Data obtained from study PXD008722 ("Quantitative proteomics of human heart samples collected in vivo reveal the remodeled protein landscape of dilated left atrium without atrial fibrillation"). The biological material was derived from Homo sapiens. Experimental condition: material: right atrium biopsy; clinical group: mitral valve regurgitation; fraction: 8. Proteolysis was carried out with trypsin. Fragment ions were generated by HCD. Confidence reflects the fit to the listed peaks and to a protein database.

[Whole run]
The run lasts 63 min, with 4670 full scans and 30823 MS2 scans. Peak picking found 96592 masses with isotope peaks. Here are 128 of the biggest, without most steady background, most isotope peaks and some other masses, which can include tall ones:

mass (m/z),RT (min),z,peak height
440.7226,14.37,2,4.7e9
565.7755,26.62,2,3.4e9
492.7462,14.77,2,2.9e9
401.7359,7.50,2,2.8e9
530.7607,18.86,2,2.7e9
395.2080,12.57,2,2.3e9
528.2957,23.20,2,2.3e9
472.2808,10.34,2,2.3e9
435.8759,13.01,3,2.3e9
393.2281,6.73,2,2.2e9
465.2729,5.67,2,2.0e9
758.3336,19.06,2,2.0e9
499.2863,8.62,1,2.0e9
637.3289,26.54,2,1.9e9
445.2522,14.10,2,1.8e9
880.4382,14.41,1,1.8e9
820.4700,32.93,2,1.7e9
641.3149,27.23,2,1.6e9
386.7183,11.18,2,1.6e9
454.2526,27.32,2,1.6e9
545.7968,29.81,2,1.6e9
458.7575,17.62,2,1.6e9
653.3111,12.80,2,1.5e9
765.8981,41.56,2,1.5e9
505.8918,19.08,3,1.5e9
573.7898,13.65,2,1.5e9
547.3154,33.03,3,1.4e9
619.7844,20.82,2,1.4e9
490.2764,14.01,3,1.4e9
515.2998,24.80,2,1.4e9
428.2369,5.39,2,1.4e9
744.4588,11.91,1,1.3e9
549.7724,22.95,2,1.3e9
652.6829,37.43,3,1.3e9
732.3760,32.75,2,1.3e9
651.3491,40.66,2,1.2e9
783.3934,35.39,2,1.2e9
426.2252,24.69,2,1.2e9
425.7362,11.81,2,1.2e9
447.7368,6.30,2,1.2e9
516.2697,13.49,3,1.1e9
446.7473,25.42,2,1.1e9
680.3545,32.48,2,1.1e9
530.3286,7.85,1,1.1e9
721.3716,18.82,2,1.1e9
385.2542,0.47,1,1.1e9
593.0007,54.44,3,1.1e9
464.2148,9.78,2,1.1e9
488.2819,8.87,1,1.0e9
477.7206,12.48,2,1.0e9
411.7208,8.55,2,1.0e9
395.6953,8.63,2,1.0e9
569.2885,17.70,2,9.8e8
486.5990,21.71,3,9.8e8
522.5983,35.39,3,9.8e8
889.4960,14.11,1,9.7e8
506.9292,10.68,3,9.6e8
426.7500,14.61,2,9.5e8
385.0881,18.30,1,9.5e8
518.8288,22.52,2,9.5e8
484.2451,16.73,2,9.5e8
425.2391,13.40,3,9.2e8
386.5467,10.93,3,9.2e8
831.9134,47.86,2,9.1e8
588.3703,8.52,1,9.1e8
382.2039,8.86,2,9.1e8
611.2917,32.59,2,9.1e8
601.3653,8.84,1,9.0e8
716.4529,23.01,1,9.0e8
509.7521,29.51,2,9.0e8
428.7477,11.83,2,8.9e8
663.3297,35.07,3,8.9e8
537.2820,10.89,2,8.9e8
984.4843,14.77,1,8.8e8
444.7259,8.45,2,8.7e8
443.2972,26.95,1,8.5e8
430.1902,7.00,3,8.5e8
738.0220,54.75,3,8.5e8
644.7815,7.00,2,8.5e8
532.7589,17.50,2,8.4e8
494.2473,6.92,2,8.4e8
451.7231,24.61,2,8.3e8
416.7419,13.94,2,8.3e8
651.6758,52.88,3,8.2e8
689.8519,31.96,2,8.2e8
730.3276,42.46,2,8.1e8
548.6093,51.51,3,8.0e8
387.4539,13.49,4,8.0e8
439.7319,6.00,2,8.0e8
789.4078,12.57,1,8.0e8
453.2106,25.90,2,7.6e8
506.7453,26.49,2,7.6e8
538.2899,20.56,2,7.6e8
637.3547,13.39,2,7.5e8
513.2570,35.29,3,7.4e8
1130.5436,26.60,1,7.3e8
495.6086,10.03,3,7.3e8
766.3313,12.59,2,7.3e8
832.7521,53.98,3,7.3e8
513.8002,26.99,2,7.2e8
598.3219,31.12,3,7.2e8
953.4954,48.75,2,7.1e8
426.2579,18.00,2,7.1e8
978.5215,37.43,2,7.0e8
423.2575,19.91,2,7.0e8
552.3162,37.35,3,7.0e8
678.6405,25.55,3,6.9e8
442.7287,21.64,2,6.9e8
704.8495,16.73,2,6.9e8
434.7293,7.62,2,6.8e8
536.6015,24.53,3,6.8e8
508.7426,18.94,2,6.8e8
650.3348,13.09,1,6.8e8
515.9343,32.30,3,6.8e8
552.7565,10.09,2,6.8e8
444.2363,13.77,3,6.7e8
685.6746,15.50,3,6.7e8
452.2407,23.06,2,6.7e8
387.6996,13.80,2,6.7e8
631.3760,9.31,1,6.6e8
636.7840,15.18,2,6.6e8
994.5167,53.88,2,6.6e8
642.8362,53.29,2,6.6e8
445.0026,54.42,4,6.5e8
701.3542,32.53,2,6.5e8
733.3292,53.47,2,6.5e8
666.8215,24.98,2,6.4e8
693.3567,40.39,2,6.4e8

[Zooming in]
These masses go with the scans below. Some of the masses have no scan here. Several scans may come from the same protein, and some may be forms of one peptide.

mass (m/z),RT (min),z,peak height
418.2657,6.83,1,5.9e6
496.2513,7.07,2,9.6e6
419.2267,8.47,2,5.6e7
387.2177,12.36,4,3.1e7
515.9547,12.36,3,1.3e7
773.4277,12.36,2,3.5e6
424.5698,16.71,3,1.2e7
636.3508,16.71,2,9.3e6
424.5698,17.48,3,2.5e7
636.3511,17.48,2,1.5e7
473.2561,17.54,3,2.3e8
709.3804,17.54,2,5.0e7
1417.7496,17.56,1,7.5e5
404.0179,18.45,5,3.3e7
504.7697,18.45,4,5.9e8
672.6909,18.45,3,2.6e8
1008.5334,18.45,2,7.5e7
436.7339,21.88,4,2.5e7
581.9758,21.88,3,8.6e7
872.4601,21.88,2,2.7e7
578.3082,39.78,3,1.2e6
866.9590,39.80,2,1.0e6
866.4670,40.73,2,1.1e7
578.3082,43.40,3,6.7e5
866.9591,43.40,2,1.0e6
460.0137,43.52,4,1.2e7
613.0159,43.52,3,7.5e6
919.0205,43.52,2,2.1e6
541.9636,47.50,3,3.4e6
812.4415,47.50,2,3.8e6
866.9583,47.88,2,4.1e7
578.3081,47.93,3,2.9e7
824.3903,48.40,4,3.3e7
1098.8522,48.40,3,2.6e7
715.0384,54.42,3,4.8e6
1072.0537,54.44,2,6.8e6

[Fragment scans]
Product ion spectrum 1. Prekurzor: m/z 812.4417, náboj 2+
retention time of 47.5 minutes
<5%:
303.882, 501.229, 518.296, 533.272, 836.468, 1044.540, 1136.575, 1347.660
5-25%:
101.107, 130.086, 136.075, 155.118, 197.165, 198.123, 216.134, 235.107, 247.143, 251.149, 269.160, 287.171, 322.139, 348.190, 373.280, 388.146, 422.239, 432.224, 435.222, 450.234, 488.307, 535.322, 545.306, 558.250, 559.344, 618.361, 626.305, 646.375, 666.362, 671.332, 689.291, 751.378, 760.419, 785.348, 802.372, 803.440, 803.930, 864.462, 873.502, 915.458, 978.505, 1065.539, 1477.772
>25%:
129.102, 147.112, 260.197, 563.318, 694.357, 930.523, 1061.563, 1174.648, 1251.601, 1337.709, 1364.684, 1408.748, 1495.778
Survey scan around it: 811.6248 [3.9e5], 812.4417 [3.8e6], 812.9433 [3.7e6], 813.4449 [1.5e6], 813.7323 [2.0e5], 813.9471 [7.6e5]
Peak identities: {"y1": 147.112, "y2": 260.197, "y3": 373.280, "y4": 488.307, "y5": 559.344, "y6": 646.375, "y7": 760.419, "y8": 873.502, "y9": 930.523, "y10": 1061.563, "y11": 1174.648, "y12": 1337.709, "y13": 1408.748, "y14": 1495.778, "b2": 216.134, "b3": 287.171, "b4": 450.234, "b5": 563.318, "b6": 694.357, "b7": 751.378, "b8": 864.462, "b9": 978.505, "b10": 1065.539, "b10(2+)": 533.272, "b11": 1136.575, "b12": 1251.601, "b12(2+)": 626.305, "b13": 1364.684, "b14": 1477.772, "y1-18": 129.102, "y1-17": 130.086, "y10-17": 1044.540, "b2-18": 198.123, "b3-18": 269.160, "b4-18": 432.224, "b5-18": 545.306, "b13-17": 1347.660, "a1": 101.107, "a4": 422.239, "a5": 535.322, "a6": 666.362, "a8": 836.468, "precursor-18(2+)": 803.440, "precursor-17(2+)": 803.930, "AY internal": 235.107, "SAY internal": 322.139, "AYL internal": 348.190, "NSAD internal": 388.146, "SAYL internal": 435.222, "immonium Y": 136.075}
Peptide: KSAYLMGLNSADLLK (prob. 99%)
Protein: Myosin-6 (MYH6, P13533) (or a close relative)

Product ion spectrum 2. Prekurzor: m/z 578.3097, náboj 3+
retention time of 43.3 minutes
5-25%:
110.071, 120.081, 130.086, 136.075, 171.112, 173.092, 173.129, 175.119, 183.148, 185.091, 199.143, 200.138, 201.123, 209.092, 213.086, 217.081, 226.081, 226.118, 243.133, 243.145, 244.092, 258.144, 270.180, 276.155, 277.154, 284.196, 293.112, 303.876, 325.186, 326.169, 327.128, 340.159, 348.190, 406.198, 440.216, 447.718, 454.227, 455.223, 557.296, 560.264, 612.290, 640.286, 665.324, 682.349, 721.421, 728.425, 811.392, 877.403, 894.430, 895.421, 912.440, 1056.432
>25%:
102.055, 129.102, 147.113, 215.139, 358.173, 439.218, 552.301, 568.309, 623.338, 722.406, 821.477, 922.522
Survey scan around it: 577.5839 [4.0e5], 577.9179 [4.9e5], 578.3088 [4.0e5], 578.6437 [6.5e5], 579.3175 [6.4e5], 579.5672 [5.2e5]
Peak identities: {"y1": 147.113, "y2": 276.155, "y3": 439.218, "y4": 552.301, "y5": 623.338, "y6": 722.406, "y7": 821.477, "y8": 922.522, "b2": 243.145, "b3": 358.173, "b4": 455.223, "b5": 568.309, "b6": 682.349, "b7": 811.392, "b7(2+)": 406.198, "b8": 912.440, "y1-18": 129.102, "y1-17": 130.086, "y2-18": 258.144, "b2-17": 226.118, "b3-18": 340.159, "b6-17": 665.324, "b8-18": 894.430, "b8-17": 895.421, "b8-18(2+)": 447.718, "VA internal": 171.112, "TV-28 internal": 173.129, "DP-28 internal": 185.091, "VV internal": 199.143, "TV internal": 201.123, "DP internal": 213.086, "NE-18 internal": 226.081, "NE internal": 244.092, "VVA internal": 270.180, "LY internal": 277.154, "VAL internal": 284.196, "YQ(deam) internal": 293.112, "PLN internal": 325.186, "DPL internal": 326.169, "ALY internal": 348.190, "DPLN internal": 440.216, "PLNE internal": 454.227, "immonium E": 102.055, "immonium Y": 136.075}
Peptide: NKDPLNETVVALYQ(deam)K (prob. 99%)
Protein: Myosin-6 (MYH6, P13533)

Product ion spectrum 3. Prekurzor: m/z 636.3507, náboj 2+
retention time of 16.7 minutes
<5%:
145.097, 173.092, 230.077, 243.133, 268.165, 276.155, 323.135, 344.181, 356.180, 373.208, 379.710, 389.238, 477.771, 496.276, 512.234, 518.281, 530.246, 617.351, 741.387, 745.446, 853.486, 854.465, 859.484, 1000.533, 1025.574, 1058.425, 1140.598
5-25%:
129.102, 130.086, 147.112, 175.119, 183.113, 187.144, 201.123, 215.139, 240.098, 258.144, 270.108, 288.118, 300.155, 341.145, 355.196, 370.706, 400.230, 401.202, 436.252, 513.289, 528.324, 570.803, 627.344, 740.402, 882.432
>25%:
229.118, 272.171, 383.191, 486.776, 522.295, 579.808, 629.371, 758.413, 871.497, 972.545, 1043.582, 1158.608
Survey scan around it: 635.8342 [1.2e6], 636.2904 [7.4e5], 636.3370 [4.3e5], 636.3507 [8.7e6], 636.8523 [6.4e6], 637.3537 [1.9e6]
Peak identities: {"y1": 175.119, "y2": 272.171, "y3": 400.230, "y4": 528.324, "y5": 629.371, "y6": 758.413, "y6(2+)": 379.710, "y7": 871.497, "y7(2+)": 436.252, "y8": 972.545, "y8(2+)": 486.776, "y9": 1043.582, "y9(2+)": 522.295, "y10": 1158.608, "y10(2+)": 579.808, "b2": 229.118, "b3": 300.155, "b4": 401.202, "b9": 1000.533, "y6-18": 740.402, "y6-17": 741.387, "y6-18(2+)": 370.706, "y7-18": 853.486, "y8-18(2+)": 477.771, "y9-18": 1025.574, "y9-18(2+)": 513.289, "y10-18": 1140.598, "y10-18(2+)": 570.803, "b4-18": 383.191, "b5-18": 496.276, "b8-18": 854.465, "a2": 201.123, "a4": 373.208, "precursor-18(2+)": 627.344, "AT-28 internal": 145.097, "AT internal": 173.092, "TL-28 internal": 187.144, "TL internal": 215.139, "LE internal": 243.133, "N(deam)AT-18 internal": 270.108, "N(deam)AT internal": 288.118, "TLE internal": 344.181}
Peptide: IN(deam)ATLETKQPR (prob. 99%)
Protein: Myosin-6 (MYH6, P13533) (or a close relative)

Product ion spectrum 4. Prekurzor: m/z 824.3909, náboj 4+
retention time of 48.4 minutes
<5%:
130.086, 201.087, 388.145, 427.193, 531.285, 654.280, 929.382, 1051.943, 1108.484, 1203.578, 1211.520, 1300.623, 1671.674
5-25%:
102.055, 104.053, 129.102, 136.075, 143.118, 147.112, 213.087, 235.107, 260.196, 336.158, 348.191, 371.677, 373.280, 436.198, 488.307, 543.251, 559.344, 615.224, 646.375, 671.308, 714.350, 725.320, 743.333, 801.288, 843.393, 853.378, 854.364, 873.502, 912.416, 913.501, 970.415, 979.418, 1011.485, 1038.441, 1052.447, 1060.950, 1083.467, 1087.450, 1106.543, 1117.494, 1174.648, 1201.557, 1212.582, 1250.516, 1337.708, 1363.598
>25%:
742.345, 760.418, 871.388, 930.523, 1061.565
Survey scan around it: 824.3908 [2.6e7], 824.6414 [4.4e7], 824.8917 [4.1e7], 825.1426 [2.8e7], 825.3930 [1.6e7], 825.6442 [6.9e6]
Compared with scan 1, this peptide measures about 1670.67 Da heavier. Recurring here: scan 1's y5, y6, y7, y8, y9, y10, y11 and y12.
Peak identities: {"y1": 147.112, "y2": 260.196, "y3": 373.280, "y4": 488.307, "y5": 559.344, "y6": 646.375, "y7": 760.418, "y8": 873.502, "y9": 930.523, "y10": 1061.565, "y10(2+)": 531.285, "y11": 1174.648, "y12": 1337.708, "y21(2+)": 1106.543, "y23(2+)": 1212.582, "b4": 543.251, "b5": 671.308, "b5(2+)": 336.158, "b6": 742.345, "b6(2+)": 371.677, "b7": 871.388, "b7(2+)": 436.198, "b9": 1083.467, "b15": 1671.674, "b18(2+)": 979.418, "b19(2+)": 1060.950, "b20(2+)": 1117.494, "b22(2+)": 1211.520, "y1-18": 129.102, "y1-17": 130.086, "y9-17": 913.501, "y23-18(2+)": 1203.578, "b5-17": 654.280, "b6-17": 725.320, "b7-18": 853.378, "b7-17": 854.364, "b7-18(2+)": 427.193, "b18-18(2+)": 970.415, "b19-18(2+)": 1051.943, "b19-17(2+)": 1052.447, "b20-18(2+)": 1108.484, "a6": 714.350, "a7": 843.393, "AE internal": 201.087, "PD internal": 213.087, "AY internal": 235.107, "AYL internal": 348.191, "NSAD internal": 388.145, "PDGTED internal": 615.224, "immonium E": 102.055, "immonium M": 104.053, "immonium Y": 136.075}
Peptide: QREEQAEPDGTEDADKSAYLMGLNSADLLK (prob. 99%)
Protein: Myosin-6 (MYH6, P13533)

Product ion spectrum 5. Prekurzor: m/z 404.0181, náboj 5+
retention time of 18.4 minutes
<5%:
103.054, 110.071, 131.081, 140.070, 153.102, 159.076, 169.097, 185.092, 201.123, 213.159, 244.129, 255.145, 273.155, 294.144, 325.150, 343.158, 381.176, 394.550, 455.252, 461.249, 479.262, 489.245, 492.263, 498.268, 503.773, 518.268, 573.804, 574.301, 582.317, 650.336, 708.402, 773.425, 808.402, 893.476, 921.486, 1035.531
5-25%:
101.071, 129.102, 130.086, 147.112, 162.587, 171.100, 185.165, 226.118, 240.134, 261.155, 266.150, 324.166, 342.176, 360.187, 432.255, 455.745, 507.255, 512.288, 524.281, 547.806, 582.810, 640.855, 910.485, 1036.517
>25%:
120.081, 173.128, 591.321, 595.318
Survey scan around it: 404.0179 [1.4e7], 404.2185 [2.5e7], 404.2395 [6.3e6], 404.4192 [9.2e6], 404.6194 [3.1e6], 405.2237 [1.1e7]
Peak identities: {"y1": 147.112, "y2": 261.155, "y2(2+)": 131.081, "y6": 773.425, "y7": 910.485, "y7(2+)": 455.745, "y8(2+)": 512.288, "y9(2+)": 547.806, "y10(2+)": 591.321, "y10(3+)": 394.550, "y11(2+)": 640.855, "b3": 273.155, "b4": 360.187, "b5": 507.255, "y1-18": 129.102, "y1-17": 130.086, "y2-17": 244.129, "y8-17(2+)": 503.773, "y10-18(2+)": 582.317, "y10-17(2+)": 582.810, "b2-17": 169.097, "b3-18": 255.145, "b4-18": 342.176, "b4-17": 343.158, "b5-18": 489.245, "a5": 479.262, "SA internal": 159.076, "TV-28 internal": 173.128, "TV internal": 201.123, "immonium Q": 101.071, "immonium H": 110.071, "immonium F": 120.081}
Peptide: KGSSFQTVSALHRENLNK (prob. 99%)
Protein: Myosin-6 (MYH6, P13533) (or a close relative)

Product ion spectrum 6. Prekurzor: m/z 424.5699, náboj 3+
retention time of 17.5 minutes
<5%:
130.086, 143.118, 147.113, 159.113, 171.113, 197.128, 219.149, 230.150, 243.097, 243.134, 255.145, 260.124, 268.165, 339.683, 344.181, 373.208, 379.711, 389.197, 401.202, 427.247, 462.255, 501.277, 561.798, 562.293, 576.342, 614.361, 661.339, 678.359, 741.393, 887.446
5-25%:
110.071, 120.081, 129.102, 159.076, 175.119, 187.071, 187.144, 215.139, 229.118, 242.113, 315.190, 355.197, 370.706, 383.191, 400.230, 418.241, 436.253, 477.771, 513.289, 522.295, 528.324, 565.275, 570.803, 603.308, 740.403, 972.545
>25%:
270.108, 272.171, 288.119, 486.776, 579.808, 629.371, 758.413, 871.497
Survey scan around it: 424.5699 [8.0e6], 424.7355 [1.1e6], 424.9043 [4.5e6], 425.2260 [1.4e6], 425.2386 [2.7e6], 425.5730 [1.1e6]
The same neutral mass as scan 3, in a different charge state. Shared peaks include scan 3's y6, y6(2+), y7, y7(2+), y8, y8(2+), y9(2+) and y10(2+).
Peak identities: {"y1": 175.119, "y2": 272.171, "y3": 400.230, "y4": 528.324, "y5": 629.371, "y5(2+)": 315.190, "y6": 758.413, "y6(2+)": 379.711, "y7": 871.497, "y7(2+)": 436.253, "y8": 972.545, "y8(2+)": 486.776, "y9(2+)": 522.295, "y10(2+)": 579.808, "b2": 229.118, "b4": 401.202, "y2-17": 255.145, "y6-18": 740.403, "y6-17": 741.393, "y6-18(2+)": 370.706, "y7-18(2+)": 427.247, "y8-18(2+)": 477.771, "y9-18(2+)": 513.289, "y10-18(2+)": 570.803, "b4-18": 383.191, "a4": 373.208, "N(deam)A-28 internal": 159.076, "N(deam)A internal": 187.071, "TL-28 internal": 187.144, "TL-18 internal": 197.128, "TL internal": 215.139, "TK internal": 230.150, "LE internal": 243.134, "N(deam)AT-18 internal": 270.108, "N(deam)AT internal": 288.119, "TLE internal": 344.181}
Peptide: IN(deam)ATLETKQPR (prob. 99%)
Protein: Myosin-6 (MYH6, P13533) (or a close relative)

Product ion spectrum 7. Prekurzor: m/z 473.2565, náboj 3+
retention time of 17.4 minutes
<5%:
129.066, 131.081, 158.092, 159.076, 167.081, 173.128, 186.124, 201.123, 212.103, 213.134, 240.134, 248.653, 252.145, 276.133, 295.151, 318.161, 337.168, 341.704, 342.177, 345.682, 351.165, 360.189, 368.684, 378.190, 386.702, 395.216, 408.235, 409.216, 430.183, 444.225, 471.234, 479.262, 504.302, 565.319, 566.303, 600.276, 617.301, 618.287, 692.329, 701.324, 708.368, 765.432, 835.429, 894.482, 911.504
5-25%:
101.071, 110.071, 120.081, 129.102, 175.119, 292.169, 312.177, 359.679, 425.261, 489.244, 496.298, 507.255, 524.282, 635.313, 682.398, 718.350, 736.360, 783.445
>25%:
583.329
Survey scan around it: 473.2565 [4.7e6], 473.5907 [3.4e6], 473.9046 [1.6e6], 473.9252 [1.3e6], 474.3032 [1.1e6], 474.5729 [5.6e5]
Against scan 5, the neutral mass is about 598.31 Da lighter. Shared peaks include scan 5's b4 and b5. Shifted by that mass, divided by the ion's charge: scan 5's y6 to 175.119 (y1 here), y7 to 312.177 (y2 here), y8(2+) to 213.134 (y3(2+) here), y9(2+) to 248.653 (y4(2+) here), y10(2+) to 292.169 (y5(2+) here).
Peak identities: {"y1": 175.119, "y2": 312.177, "y3": 425.261, "y3(2+)": 213.134, "y4": 496.298, "y4(2+)": 248.653, "y5": 583.329, "y5(2+)": 292.169, "y6": 682.398, "y6(2+)": 341.704, "y7": 783.445, "y8": 911.504, "b2": 186.124, "b4": 360.189, "b5": 507.255, "b6": 635.313, "b6(2+)": 318.161, "b7": 736.360, "b7(2+)": 368.684, "b8": 835.429, "y1-17": 158.092, "y2-17": 295.151, "y3-17": 408.235, "y5-18": 565.319, "y5-17": 566.303, "y7-18": 765.432, "y8-17": 894.482, "b4-18": 342.177, "b5-18": 489.244, "b6-18": 617.301, "b6-17": 618.287, "b7-18": 718.350, "b7-18(2+)": 359.679, "b8-18(2+)": 409.216, "a5": 479.262, "a7": 708.368, "SA-28 internal": 131.081, "SA internal": 159.076, "TV-28 internal": 173.128, "TV internal": 201.123, "FQ internal": 276.133, "immonium Q": 101.071, "immonium H": 110.071, "immonium F": 120.081}
Peptide: KGSSFQTVSALHR (prob. 99%)
Protein: Myosin-6 (MYH6, P13533) (or a close relative)

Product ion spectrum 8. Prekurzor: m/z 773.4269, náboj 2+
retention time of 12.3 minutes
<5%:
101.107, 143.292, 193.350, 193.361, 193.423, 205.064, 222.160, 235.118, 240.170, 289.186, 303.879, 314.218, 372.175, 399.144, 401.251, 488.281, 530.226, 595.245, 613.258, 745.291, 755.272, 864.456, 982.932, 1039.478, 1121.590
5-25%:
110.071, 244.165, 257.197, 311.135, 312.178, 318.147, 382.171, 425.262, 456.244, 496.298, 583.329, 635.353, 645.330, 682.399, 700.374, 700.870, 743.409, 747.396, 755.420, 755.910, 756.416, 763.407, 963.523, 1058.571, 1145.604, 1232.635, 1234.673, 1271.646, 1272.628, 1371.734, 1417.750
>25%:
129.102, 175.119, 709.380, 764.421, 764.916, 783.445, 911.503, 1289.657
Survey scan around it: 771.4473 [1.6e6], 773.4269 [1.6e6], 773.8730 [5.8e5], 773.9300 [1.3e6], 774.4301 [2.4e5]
Relative to scan 7, the neutral mass is about 128.09 Da heavier. Shared peaks include that scan's y1, y2, y3, y4, y5, y6, y7 and y8. Shifted by that mass: that scan's b2 to 314.218 (b3 here), b4 to 488.281 (b5 here), b5 to 635.353 (b6 here), b6 to 763.407 (b7 here), b7 to 864.456 (b8 here).
Peak identities: {"y1": 175.119, "y2": 312.178, "y3": 425.262, "y4": 496.298, "y5": 583.329, "y6": 682.399, "y7": 783.445, "y8": 911.503, "y9": 1058.571, "y10": 1145.604, "y11": 1232.635, "y12": 1289.657, "y12(2+)": 645.330, "y13": 1417.750, "y13(2+)": 709.380, "b2": 257.197, "b3": 314.218, "b4": 401.251, "b5": 488.281, "b6": 635.353, "b7": 763.407, "b8": 864.456, "b9": 963.523, "b11": 1121.590, "b12": 1234.673, "b13": 1371.734, "y12-18": 1271.646, "y12-17": 1272.628, "y13-18(2+)": 700.374, "y13-17(2+)": 700.870, "b2-17": 240.170, "a1": 101.107, "precursor-18(2+)": 764.421, "precursor-17(2+)": 764.916, "immonium H": 110.071}
Peptide: KKGSSFQTVSALHR (prob. 99%)
Protein: Myosin-6 (MYH6, P13533) (or a close relative)

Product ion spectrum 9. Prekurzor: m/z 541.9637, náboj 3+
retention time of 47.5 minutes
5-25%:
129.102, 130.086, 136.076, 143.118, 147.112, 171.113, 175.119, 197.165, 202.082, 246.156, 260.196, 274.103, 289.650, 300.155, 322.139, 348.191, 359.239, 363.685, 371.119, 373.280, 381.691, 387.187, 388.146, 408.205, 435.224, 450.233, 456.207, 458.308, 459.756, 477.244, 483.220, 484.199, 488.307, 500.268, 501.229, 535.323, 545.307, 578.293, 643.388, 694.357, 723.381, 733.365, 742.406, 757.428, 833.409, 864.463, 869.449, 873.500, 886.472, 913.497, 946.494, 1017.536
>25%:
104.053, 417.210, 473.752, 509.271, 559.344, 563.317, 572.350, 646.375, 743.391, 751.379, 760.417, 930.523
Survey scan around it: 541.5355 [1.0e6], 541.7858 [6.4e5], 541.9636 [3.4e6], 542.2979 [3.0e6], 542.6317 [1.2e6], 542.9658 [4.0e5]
The same neutral mass as scan 1, in a different charge state and at about the same time. Shared peaks include scan 1's y2, y3, y4, y5, y6, y7, y8 and y9.
Peak identities: {"y1": 147.112, "y2": 260.196, "y3": 373.280, "y4": 488.307, "y5": 559.344, "y6": 646.375, "y7": 760.417, "y8": 873.500, "y9": 930.523, "b4": 450.233, "b5": 563.317, "b6": 694.357, "b7": 751.379, "b8": 864.463, "y1-18": 129.102, "y1-17": 130.086, "y7-18": 742.406, "y7-17": 743.391, "y9-17": 913.497, "b5-18": 545.307, "b7-18": 733.365, "a5": 535.323, "a7": 723.381, "GL-28 internal": 143.118, "GL internal": 171.113, "NS internal": 202.082, "SAD internal": 274.103, "ADL internal": 300.155, "SAY internal": 322.139, "AYL internal": 348.191, "SADL internal": 387.187, "NSAD internal": 388.146, "SAYL internal": 435.224, "immonium M": 104.053, "immonium Y": 136.076}
Peptide: KSAYLMGLNSADLLK (prob. 99%)
Protein: Myosin-6 (MYH6, P13533) (or a close relative)

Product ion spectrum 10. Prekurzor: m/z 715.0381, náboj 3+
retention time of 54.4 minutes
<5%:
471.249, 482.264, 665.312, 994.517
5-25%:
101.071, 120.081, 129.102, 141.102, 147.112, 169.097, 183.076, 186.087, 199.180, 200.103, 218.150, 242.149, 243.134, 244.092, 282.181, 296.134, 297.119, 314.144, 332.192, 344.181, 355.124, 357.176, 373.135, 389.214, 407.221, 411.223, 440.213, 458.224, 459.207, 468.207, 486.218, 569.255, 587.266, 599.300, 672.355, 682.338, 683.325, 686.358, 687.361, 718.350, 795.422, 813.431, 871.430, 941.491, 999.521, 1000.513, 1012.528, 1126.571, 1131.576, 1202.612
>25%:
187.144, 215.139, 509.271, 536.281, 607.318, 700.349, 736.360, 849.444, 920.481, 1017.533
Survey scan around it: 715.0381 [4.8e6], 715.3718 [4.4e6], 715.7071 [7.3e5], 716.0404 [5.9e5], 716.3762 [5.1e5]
Peak identities: {"y1": 147.112, "y2": 218.150, "y3": 332.192, "y4": 389.214, "y5": 536.281, "y6": 607.318, "y7": 736.360, "y8": 849.444, "y9": 920.481, "y10": 1017.533, "y10(2+)": 509.271, "y11": 1131.576, "y12": 1202.612, "b2": 215.139, "b3": 344.181, "b4": 459.207, "b5": 587.266, "b6": 700.349, "b7": 813.431, "b8": 941.491, "b9": 1012.528, "b10": 1126.571, "y1-18": 129.102, "y7-18": 718.350, "y10-18": 999.521, "y10-17": 1000.513, "b5-18": 569.255, "b6-18": 682.338, "b6-17": 683.325, "b7-18": 795.422, "b9-18": 994.517, "a2": 187.144, "a6": 672.355, "PA-28 internal": 141.102, "PA internal": 169.097, "AN internal": 186.087, "QA internal": 200.103, "QI internal": 242.149, "LE internal": 243.134, "DQ internal": 244.092, "PAL internal": 282.181, "QAN internal": 314.144, "EDQ-18 internal": 355.124, "DQI internal": 357.176, "EDQ internal": 373.135, "PALE internal": 411.223, "LEDQ internal": 486.218, "immonium Q": 101.071, "immonium F": 120.081}
Peptide: TLEDQIIQANPALEAFGNAK (prob. 99%)
Protein: Myosin-6 (MYH6, P13533) (or a close relative)

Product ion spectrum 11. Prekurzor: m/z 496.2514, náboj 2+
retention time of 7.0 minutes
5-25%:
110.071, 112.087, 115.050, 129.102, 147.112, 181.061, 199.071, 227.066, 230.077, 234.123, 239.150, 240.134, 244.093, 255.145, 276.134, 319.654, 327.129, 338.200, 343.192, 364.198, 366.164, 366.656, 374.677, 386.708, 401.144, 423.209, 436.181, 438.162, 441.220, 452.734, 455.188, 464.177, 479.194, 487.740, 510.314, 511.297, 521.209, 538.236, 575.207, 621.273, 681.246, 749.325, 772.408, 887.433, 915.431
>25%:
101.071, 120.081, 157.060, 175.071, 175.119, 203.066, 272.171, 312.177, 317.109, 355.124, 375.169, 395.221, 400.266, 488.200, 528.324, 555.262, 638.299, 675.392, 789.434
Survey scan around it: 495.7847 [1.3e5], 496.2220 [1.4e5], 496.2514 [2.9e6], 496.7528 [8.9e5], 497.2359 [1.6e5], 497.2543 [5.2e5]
Peak identities: {"y1": 175.119, "y2": 272.171, "y3": 400.266, "y4": 528.324, "y5": 675.392, "y5(2+)": 338.200, "y6": 789.434, "y6(2+)": 395.221, "y7(2+)": 452.734, "b2": 203.066, "b3": 317.109, "b4": 464.177, "y2-17": 255.145, "y4-18": 510.314, "y4-17": 511.297, "y6-17": 772.408, "y6-17(2+)": 386.708, "y7-17": 887.433, "b5-17": 575.207, "a2": 175.071, "a4": 436.181, "precursor-17(2+)": 487.740, "N(deam)N internal": 230.077, "FQ internal": 276.134, "immonium Q": 101.071, "immonium R-17": 112.087, "immonium F": 120.081}
Peptide: SN(deam)NFQKPR (prob. 99%)
Protein: Myosin-6 (MYH6, P13533)

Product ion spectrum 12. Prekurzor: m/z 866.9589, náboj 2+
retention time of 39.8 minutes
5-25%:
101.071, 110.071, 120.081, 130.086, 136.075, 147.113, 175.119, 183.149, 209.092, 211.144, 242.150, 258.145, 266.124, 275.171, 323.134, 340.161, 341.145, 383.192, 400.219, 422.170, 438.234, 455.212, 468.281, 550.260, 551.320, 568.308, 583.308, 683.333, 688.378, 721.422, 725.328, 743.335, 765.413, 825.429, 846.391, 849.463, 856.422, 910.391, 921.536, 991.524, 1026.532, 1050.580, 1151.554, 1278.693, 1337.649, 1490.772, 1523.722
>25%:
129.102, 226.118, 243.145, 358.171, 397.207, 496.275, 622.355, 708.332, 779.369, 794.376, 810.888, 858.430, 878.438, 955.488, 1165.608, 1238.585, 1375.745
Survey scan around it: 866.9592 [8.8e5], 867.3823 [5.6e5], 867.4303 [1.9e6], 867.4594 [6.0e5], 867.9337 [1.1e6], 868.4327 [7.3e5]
The same neutral mass as scan 2, at another charge, but 4 min earlier. A modification may sit on another residue here, which would move the fragments between the two sites. Recurring here: scan 2's b2, b3, b5 and y1.
Peak identities: {"y1": 147.113, "y2": 275.171, "y3": 438.234, "y4": 551.320, "y5": 622.355, "y6": 721.422, "y8": 921.536, "y9": 1050.580, "y10": 1165.608, "y10(2+)": 583.308, "y11": 1278.693, "y12": 1375.745, "y12(2+)": 688.378, "y13": 1490.772, "b2": 243.145, "b3": 358.171, "b5": 568.308, "b6": 683.333, "y1-18": 129.102, "y1-17": 130.086, "y2-17": 258.145, "b2-17": 226.118, "b3-18": 340.161, "b3-17": 341.145, "PL-28 internal": 183.149, "PL internal": 211.144, "PLN(deam)E internal": 455.212, "immonium Q": 101.071, "immonium Y": 136.075}
Peptide: NKDPLN(deam)ETVVALYQK (prob. 99%)
Protein: Myosin-6 (MYH6, P13533)

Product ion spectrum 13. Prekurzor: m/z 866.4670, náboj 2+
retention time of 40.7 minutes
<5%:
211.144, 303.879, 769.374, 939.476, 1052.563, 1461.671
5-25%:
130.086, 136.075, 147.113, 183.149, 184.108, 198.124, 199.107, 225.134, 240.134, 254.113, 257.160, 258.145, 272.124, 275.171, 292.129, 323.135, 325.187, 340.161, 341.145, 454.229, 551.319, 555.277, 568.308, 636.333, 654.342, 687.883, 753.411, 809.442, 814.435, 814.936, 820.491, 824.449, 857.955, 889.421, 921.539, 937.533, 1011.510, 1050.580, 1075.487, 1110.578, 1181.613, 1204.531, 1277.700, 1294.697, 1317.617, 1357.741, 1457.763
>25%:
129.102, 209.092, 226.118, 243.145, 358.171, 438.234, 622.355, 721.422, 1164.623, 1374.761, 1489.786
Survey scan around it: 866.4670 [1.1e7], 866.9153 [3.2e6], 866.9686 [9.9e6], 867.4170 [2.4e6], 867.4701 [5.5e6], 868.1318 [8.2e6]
Compared with scan 12, the neutral mass is about 0.98 Da lighter. Shared peaks include that scan's y1, y2, y3, y4, y5, y6, y8 and y9. Shifted by that mass, divided by the ion's charge: scan 12's y10 to 1164.623, y11 to 1277.700, y12 to 1374.761, y12(2+) to 687.883, y13 to 1489.786.
Peak identities: {"y1": 147.113, "y2": 275.171, "y3": 438.234, "y4": 551.319, "y5": 622.355, "y6": 721.422, "y7": 820.491, "y8": 921.539, "y9": 1050.580, "y10": 1164.623, "y11": 1277.700, "y12": 1374.761, "y12(2+)": 687.883, "y13": 1489.786, "y14(2+)": 809.442, "b2": 243.145, "b3": 358.171, "b5": 568.308, "b9": 1011.510, "b10": 1110.578, "b11": 1181.613, "b12": 1294.697, "b13": 1457.763, "y1-18": 129.102, "y1-17": 130.086, "y2-18": 257.160, "y2-17": 258.145, "y12-17": 1357.741, "b2-18": 225.134, "b2-17": 226.118, "b3-18": 340.161, "b3-17": 341.145, "precursor-17(2+)": 857.955, "PL-28 internal": 183.149, "PL internal": 211.144, "YQ internal": 292.129, "PLN internal": 325.187, "PLNE internal": 454.229, "PLNET internal": 555.277, "PLNETV internal": 654.342, "immonium Y": 136.075}
Peptide: NKDPLNETVVALYQK (prob. 99%)
Protein: Myosin-6 (MYH6, P13533)
Probably co-isolated: ASLGSLEGEAEAEASSPK, 2+, precursor 866.92. Ions: y9 889.421, y11 1075.487, y12 1204.531, y13 1317.617, y15 1461.671

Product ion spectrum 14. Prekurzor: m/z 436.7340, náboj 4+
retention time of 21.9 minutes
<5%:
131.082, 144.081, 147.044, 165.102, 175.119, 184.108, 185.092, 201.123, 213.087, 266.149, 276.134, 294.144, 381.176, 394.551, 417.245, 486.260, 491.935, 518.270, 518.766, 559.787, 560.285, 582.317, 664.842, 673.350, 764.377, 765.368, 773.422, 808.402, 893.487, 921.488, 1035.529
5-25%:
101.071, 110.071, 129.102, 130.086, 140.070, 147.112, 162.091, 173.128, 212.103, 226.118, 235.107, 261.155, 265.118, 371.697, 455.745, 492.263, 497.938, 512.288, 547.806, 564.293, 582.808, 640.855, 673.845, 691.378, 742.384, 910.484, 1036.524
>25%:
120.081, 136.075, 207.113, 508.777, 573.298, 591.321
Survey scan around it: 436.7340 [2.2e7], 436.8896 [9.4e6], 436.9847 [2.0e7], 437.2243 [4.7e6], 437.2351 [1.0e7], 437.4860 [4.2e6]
Against scan 5, the neutral mass is about 272.15 Da lighter. Recurring here: scan 5's y6, y7, y7(2+), y8(2+), y9(2+), y10(2+), y10(3+) and y11(2+). Shifted by that mass: that scan's b5 to 235.107 (b2 here).
Peak identities: {"y1": 147.112, "y2": 261.155, "y2(2+)": 131.082, "y6": 773.422, "y7": 910.484, "y7(2+)": 455.745, "y8(2+)": 512.288, "y9(2+)": 547.806, "y10(2+)": 591.321, "y10(3+)": 394.551, "y11(2+)": 640.855, "y12(2+)": 691.378, "b2": 235.107, "b13(2+)": 742.384, "y1-18": 129.102, "y1-17": 130.086, "y10-18(2+)": 582.317, "y10-17(2+)": 582.808, "a2": 207.113, "TV-28 internal": 173.128, "TV internal": 201.123, "FQ internal": 276.134, "immonium Q": 101.071, "immonium H": 110.071, "immonium F": 120.081}
Peptide: SFQTVSALHRENLNK (prob. 99%)
Protein: Myosin-6 (MYH6, P13533) (or a close relative)

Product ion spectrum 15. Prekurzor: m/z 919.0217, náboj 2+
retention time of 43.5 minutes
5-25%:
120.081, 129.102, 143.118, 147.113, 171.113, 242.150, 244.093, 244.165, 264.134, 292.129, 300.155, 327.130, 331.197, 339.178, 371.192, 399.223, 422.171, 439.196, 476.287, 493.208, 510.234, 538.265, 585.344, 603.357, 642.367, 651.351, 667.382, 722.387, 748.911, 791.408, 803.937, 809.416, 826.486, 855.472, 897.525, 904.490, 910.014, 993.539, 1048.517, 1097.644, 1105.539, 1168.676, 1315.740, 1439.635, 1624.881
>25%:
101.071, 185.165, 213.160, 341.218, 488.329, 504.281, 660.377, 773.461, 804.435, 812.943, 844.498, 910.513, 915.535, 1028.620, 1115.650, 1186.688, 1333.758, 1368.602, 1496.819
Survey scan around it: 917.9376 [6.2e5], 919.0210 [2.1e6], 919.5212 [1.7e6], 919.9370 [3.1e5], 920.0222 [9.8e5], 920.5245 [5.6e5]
Peak identities: {"y1": 147.113, "y4": 488.329, "y5": 603.357, "y6": 660.377, "y7": 773.461, "y8": 844.498, "y9": 915.535, "y10": 1028.620, "y11": 1115.650, "y12": 1186.688, "y13": 1333.758, "y13(2+)": 667.382, "y14": 1496.819, "y14(2+)": 748.911, "y15": 1624.881, "y15(2+)": 812.943, "b2": 213.160, "b3": 341.218, "b4": 504.281, "b5": 651.351, "b6": 722.387, "b7": 809.416, "b9": 993.539, "y1-18": 129.102, "y5-18": 585.344, "y6-18": 642.367, "y8-18": 826.486, "y9-18": 897.525, "y11-18": 1097.644, "y12-18": 1168.676, "y13-18": 1315.740, "y15-18(2+)": 803.937, "y15-17(2+)": 804.435, "b7-18": 791.408, "b8-18": 904.490, "a2": 185.165, "a4": 476.287, "precursor-18(2+)": 910.014, "precursor-17(2+)": 910.513, "IG-28 internal": 143.118, "IG internal": 171.113, "IQ internal": 242.150, "QY-28 internal": 264.134, "QY internal": 292.129, "QYF internal": 439.196, "QYFA internal": 510.234, "immonium Q": 101.071, "immonium F": 120.081}
Peptide: VIQYFASIAAIGDRGKK (prob. 99%)
Protein: Myosin-6 (MYH6, P13533)

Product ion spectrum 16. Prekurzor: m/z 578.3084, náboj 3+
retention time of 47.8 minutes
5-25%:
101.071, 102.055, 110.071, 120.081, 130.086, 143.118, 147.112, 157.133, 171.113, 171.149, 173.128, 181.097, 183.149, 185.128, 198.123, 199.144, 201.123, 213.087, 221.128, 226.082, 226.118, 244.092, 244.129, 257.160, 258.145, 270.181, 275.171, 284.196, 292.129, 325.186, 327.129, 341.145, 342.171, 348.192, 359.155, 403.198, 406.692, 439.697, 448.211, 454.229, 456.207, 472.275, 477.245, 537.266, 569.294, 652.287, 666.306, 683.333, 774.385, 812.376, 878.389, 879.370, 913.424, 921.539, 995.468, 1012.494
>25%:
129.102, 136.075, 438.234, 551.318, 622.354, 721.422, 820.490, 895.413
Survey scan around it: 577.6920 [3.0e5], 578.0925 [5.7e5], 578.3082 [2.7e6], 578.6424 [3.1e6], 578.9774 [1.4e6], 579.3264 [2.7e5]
The same neutral mass as scan 12, at another charge, but 8 min later. A modification may sit on another residue here, which would move the fragments between the two sites. Shared peaks include scan 12's b6, y1, y2, y3, y4, y5, y6 and y8.
Peak identities: {"y1": 147.112, "y2": 275.171, "y3": 438.234, "y4": 551.318, "y5": 622.354, "y6": 721.422, "y7": 820.490, "y8": 921.539, "b2": 244.129, "b3": 359.155, "b4": 456.207, "b5": 569.294, "b6": 683.333, "b6(2+)": 342.171, "b7": 812.376, "b7(2+)": 406.692, "b8": 913.424, "b9": 1012.494, "y1-18": 129.102, "y1-17": 130.086, "y2-18": 257.160, "y2-17": 258.145, "b2-18": 226.118, "b3-18": 341.145, "b6-17": 666.306, "b8-18": 895.413, "b8-18(2+)": 448.211, "b9-17": 995.468, "VA-28 internal": 143.118, "AL-28 internal": 157.133, "VA internal": 171.113, "VV-28 internal": 171.149, "TV-28 internal": 173.128, "AL internal": 185.128, "VV internal": 199.144, "TV internal": 201.123, "DP internal": 213.087, "NE-18 internal": 226.082, "NE internal": 244.092, "VVA internal": 270.181, "VAL internal": 284.196, "YQ internal": 292.129, "PLN internal": 325.186, "ALY internal": 348.192, "PLNE internal": 454.229, "immonium Q": 101.071, "immonium E": 102.055, "immonium Y": 136.075}
Peptide: N(deam)KDPLNETVVALYQK (prob. 98%)
Protein: Myosin-6 (MYH6, P13533)

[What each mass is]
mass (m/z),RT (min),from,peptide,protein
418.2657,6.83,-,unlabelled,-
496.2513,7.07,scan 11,SN(deam)NFQKPR,MYH6
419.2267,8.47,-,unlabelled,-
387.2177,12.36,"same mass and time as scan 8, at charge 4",KKGSSFQTVSALHR,MYH6 (or a close relative)
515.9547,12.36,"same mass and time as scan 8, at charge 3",KKGSSFQTVSALHR,MYH6 (or a close relative)
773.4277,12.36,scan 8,KKGSSFQTVSALHR,MYH6 (or a close relative)
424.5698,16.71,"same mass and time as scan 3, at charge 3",IN(deam)ATLETKQPR,MYH6 (or a close relative)
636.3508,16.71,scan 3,IN(deam)ATLETKQPR,MYH6 (or a close relative)
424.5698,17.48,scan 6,IN(deam)ATLETKQPR,MYH6 (or a close relative)
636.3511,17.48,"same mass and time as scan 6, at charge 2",IN(deam)ATLETKQPR,MYH6 (or a close relative)
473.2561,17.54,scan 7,KGSSFQTVSALHR,MYH6 (or a close relative)
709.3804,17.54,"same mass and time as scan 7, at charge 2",KGSSFQTVSALHR,MYH6 (or a close relative)
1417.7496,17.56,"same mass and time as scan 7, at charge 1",KGSSFQTVSALHR,MYH6 (or a close relative)
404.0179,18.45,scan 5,KGSSFQTVSALHRENLNK,MYH6 (or a close relative)
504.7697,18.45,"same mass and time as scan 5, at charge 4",KGSSFQTVSALHRENLNK,MYH6 (or a close relative)
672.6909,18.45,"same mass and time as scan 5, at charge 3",KGSSFQTVSALHRENLNK,MYH6 (or a close relative)
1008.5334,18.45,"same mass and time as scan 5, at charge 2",KGSSFQTVSALHRENLNK,MYH6 (or a close relative)
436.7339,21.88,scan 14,SFQTVSALHRENLNK,MYH6 (or a close relative)
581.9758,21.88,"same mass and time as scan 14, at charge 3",SFQTVSALHRENLNK,MYH6 (or a close relative)
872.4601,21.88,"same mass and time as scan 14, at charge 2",SFQTVSALHRENLNK,MYH6 (or a close relative)
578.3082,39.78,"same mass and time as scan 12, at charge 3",NKDPLN(deam)ETVVALYQK,MYH6
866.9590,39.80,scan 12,NKDPLN(deam)ETVVALYQK,MYH6
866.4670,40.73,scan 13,NKDPLNETVVALYQK,MYH6
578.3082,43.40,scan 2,NKDPLNETVVALYQ(deam)K,MYH6
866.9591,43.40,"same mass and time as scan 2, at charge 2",NKDPLNETVVALYQ(deam)K,MYH6
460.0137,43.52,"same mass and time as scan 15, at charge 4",VIQYFASIAAIGDRGKK,MYH6
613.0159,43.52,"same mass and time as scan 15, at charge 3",VIQYFASIAAIGDRGKK,MYH6
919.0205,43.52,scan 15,VIQYFASIAAIGDRGKK,MYH6
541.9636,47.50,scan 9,KSAYLMGLNSADLLK,MYH6 (or a close relative)
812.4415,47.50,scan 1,KSAYLMGLNSADLLK,MYH6 (or a close relative)
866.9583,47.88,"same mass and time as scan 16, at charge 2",N(deam)KDPLNETVVALYQK,MYH6
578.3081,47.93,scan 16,N(deam)KDPLNETVVALYQK,MYH6
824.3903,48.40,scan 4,QREEQAEPDGTEDADKSAYLMGLNSADLLK,MYH6
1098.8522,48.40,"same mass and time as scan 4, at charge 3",QREEQAEPDGTEDADKSAYLMGLNSADLLK,MYH6
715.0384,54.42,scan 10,TLEDQIIQANPALEAFGNAK,MYH6 (or a close relative)
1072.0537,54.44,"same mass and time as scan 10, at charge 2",TLEDQIIQANPALEAFGNAK,MYH6 (or a close relative)

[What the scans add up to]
- Scans 1, 2, 3, 4, 5, 6, 7, 8, 9, 10, 11, 12, 13, 14, 15 and 16: 11 peptides of Myosin-6 (MYH6, P13533). These scans cover residues 191-207, 216-235, 369-398, 444-454, 561-568, 598-612 and 641-659 of its 1939 residues. 7 of the peptides could also come from a close relative.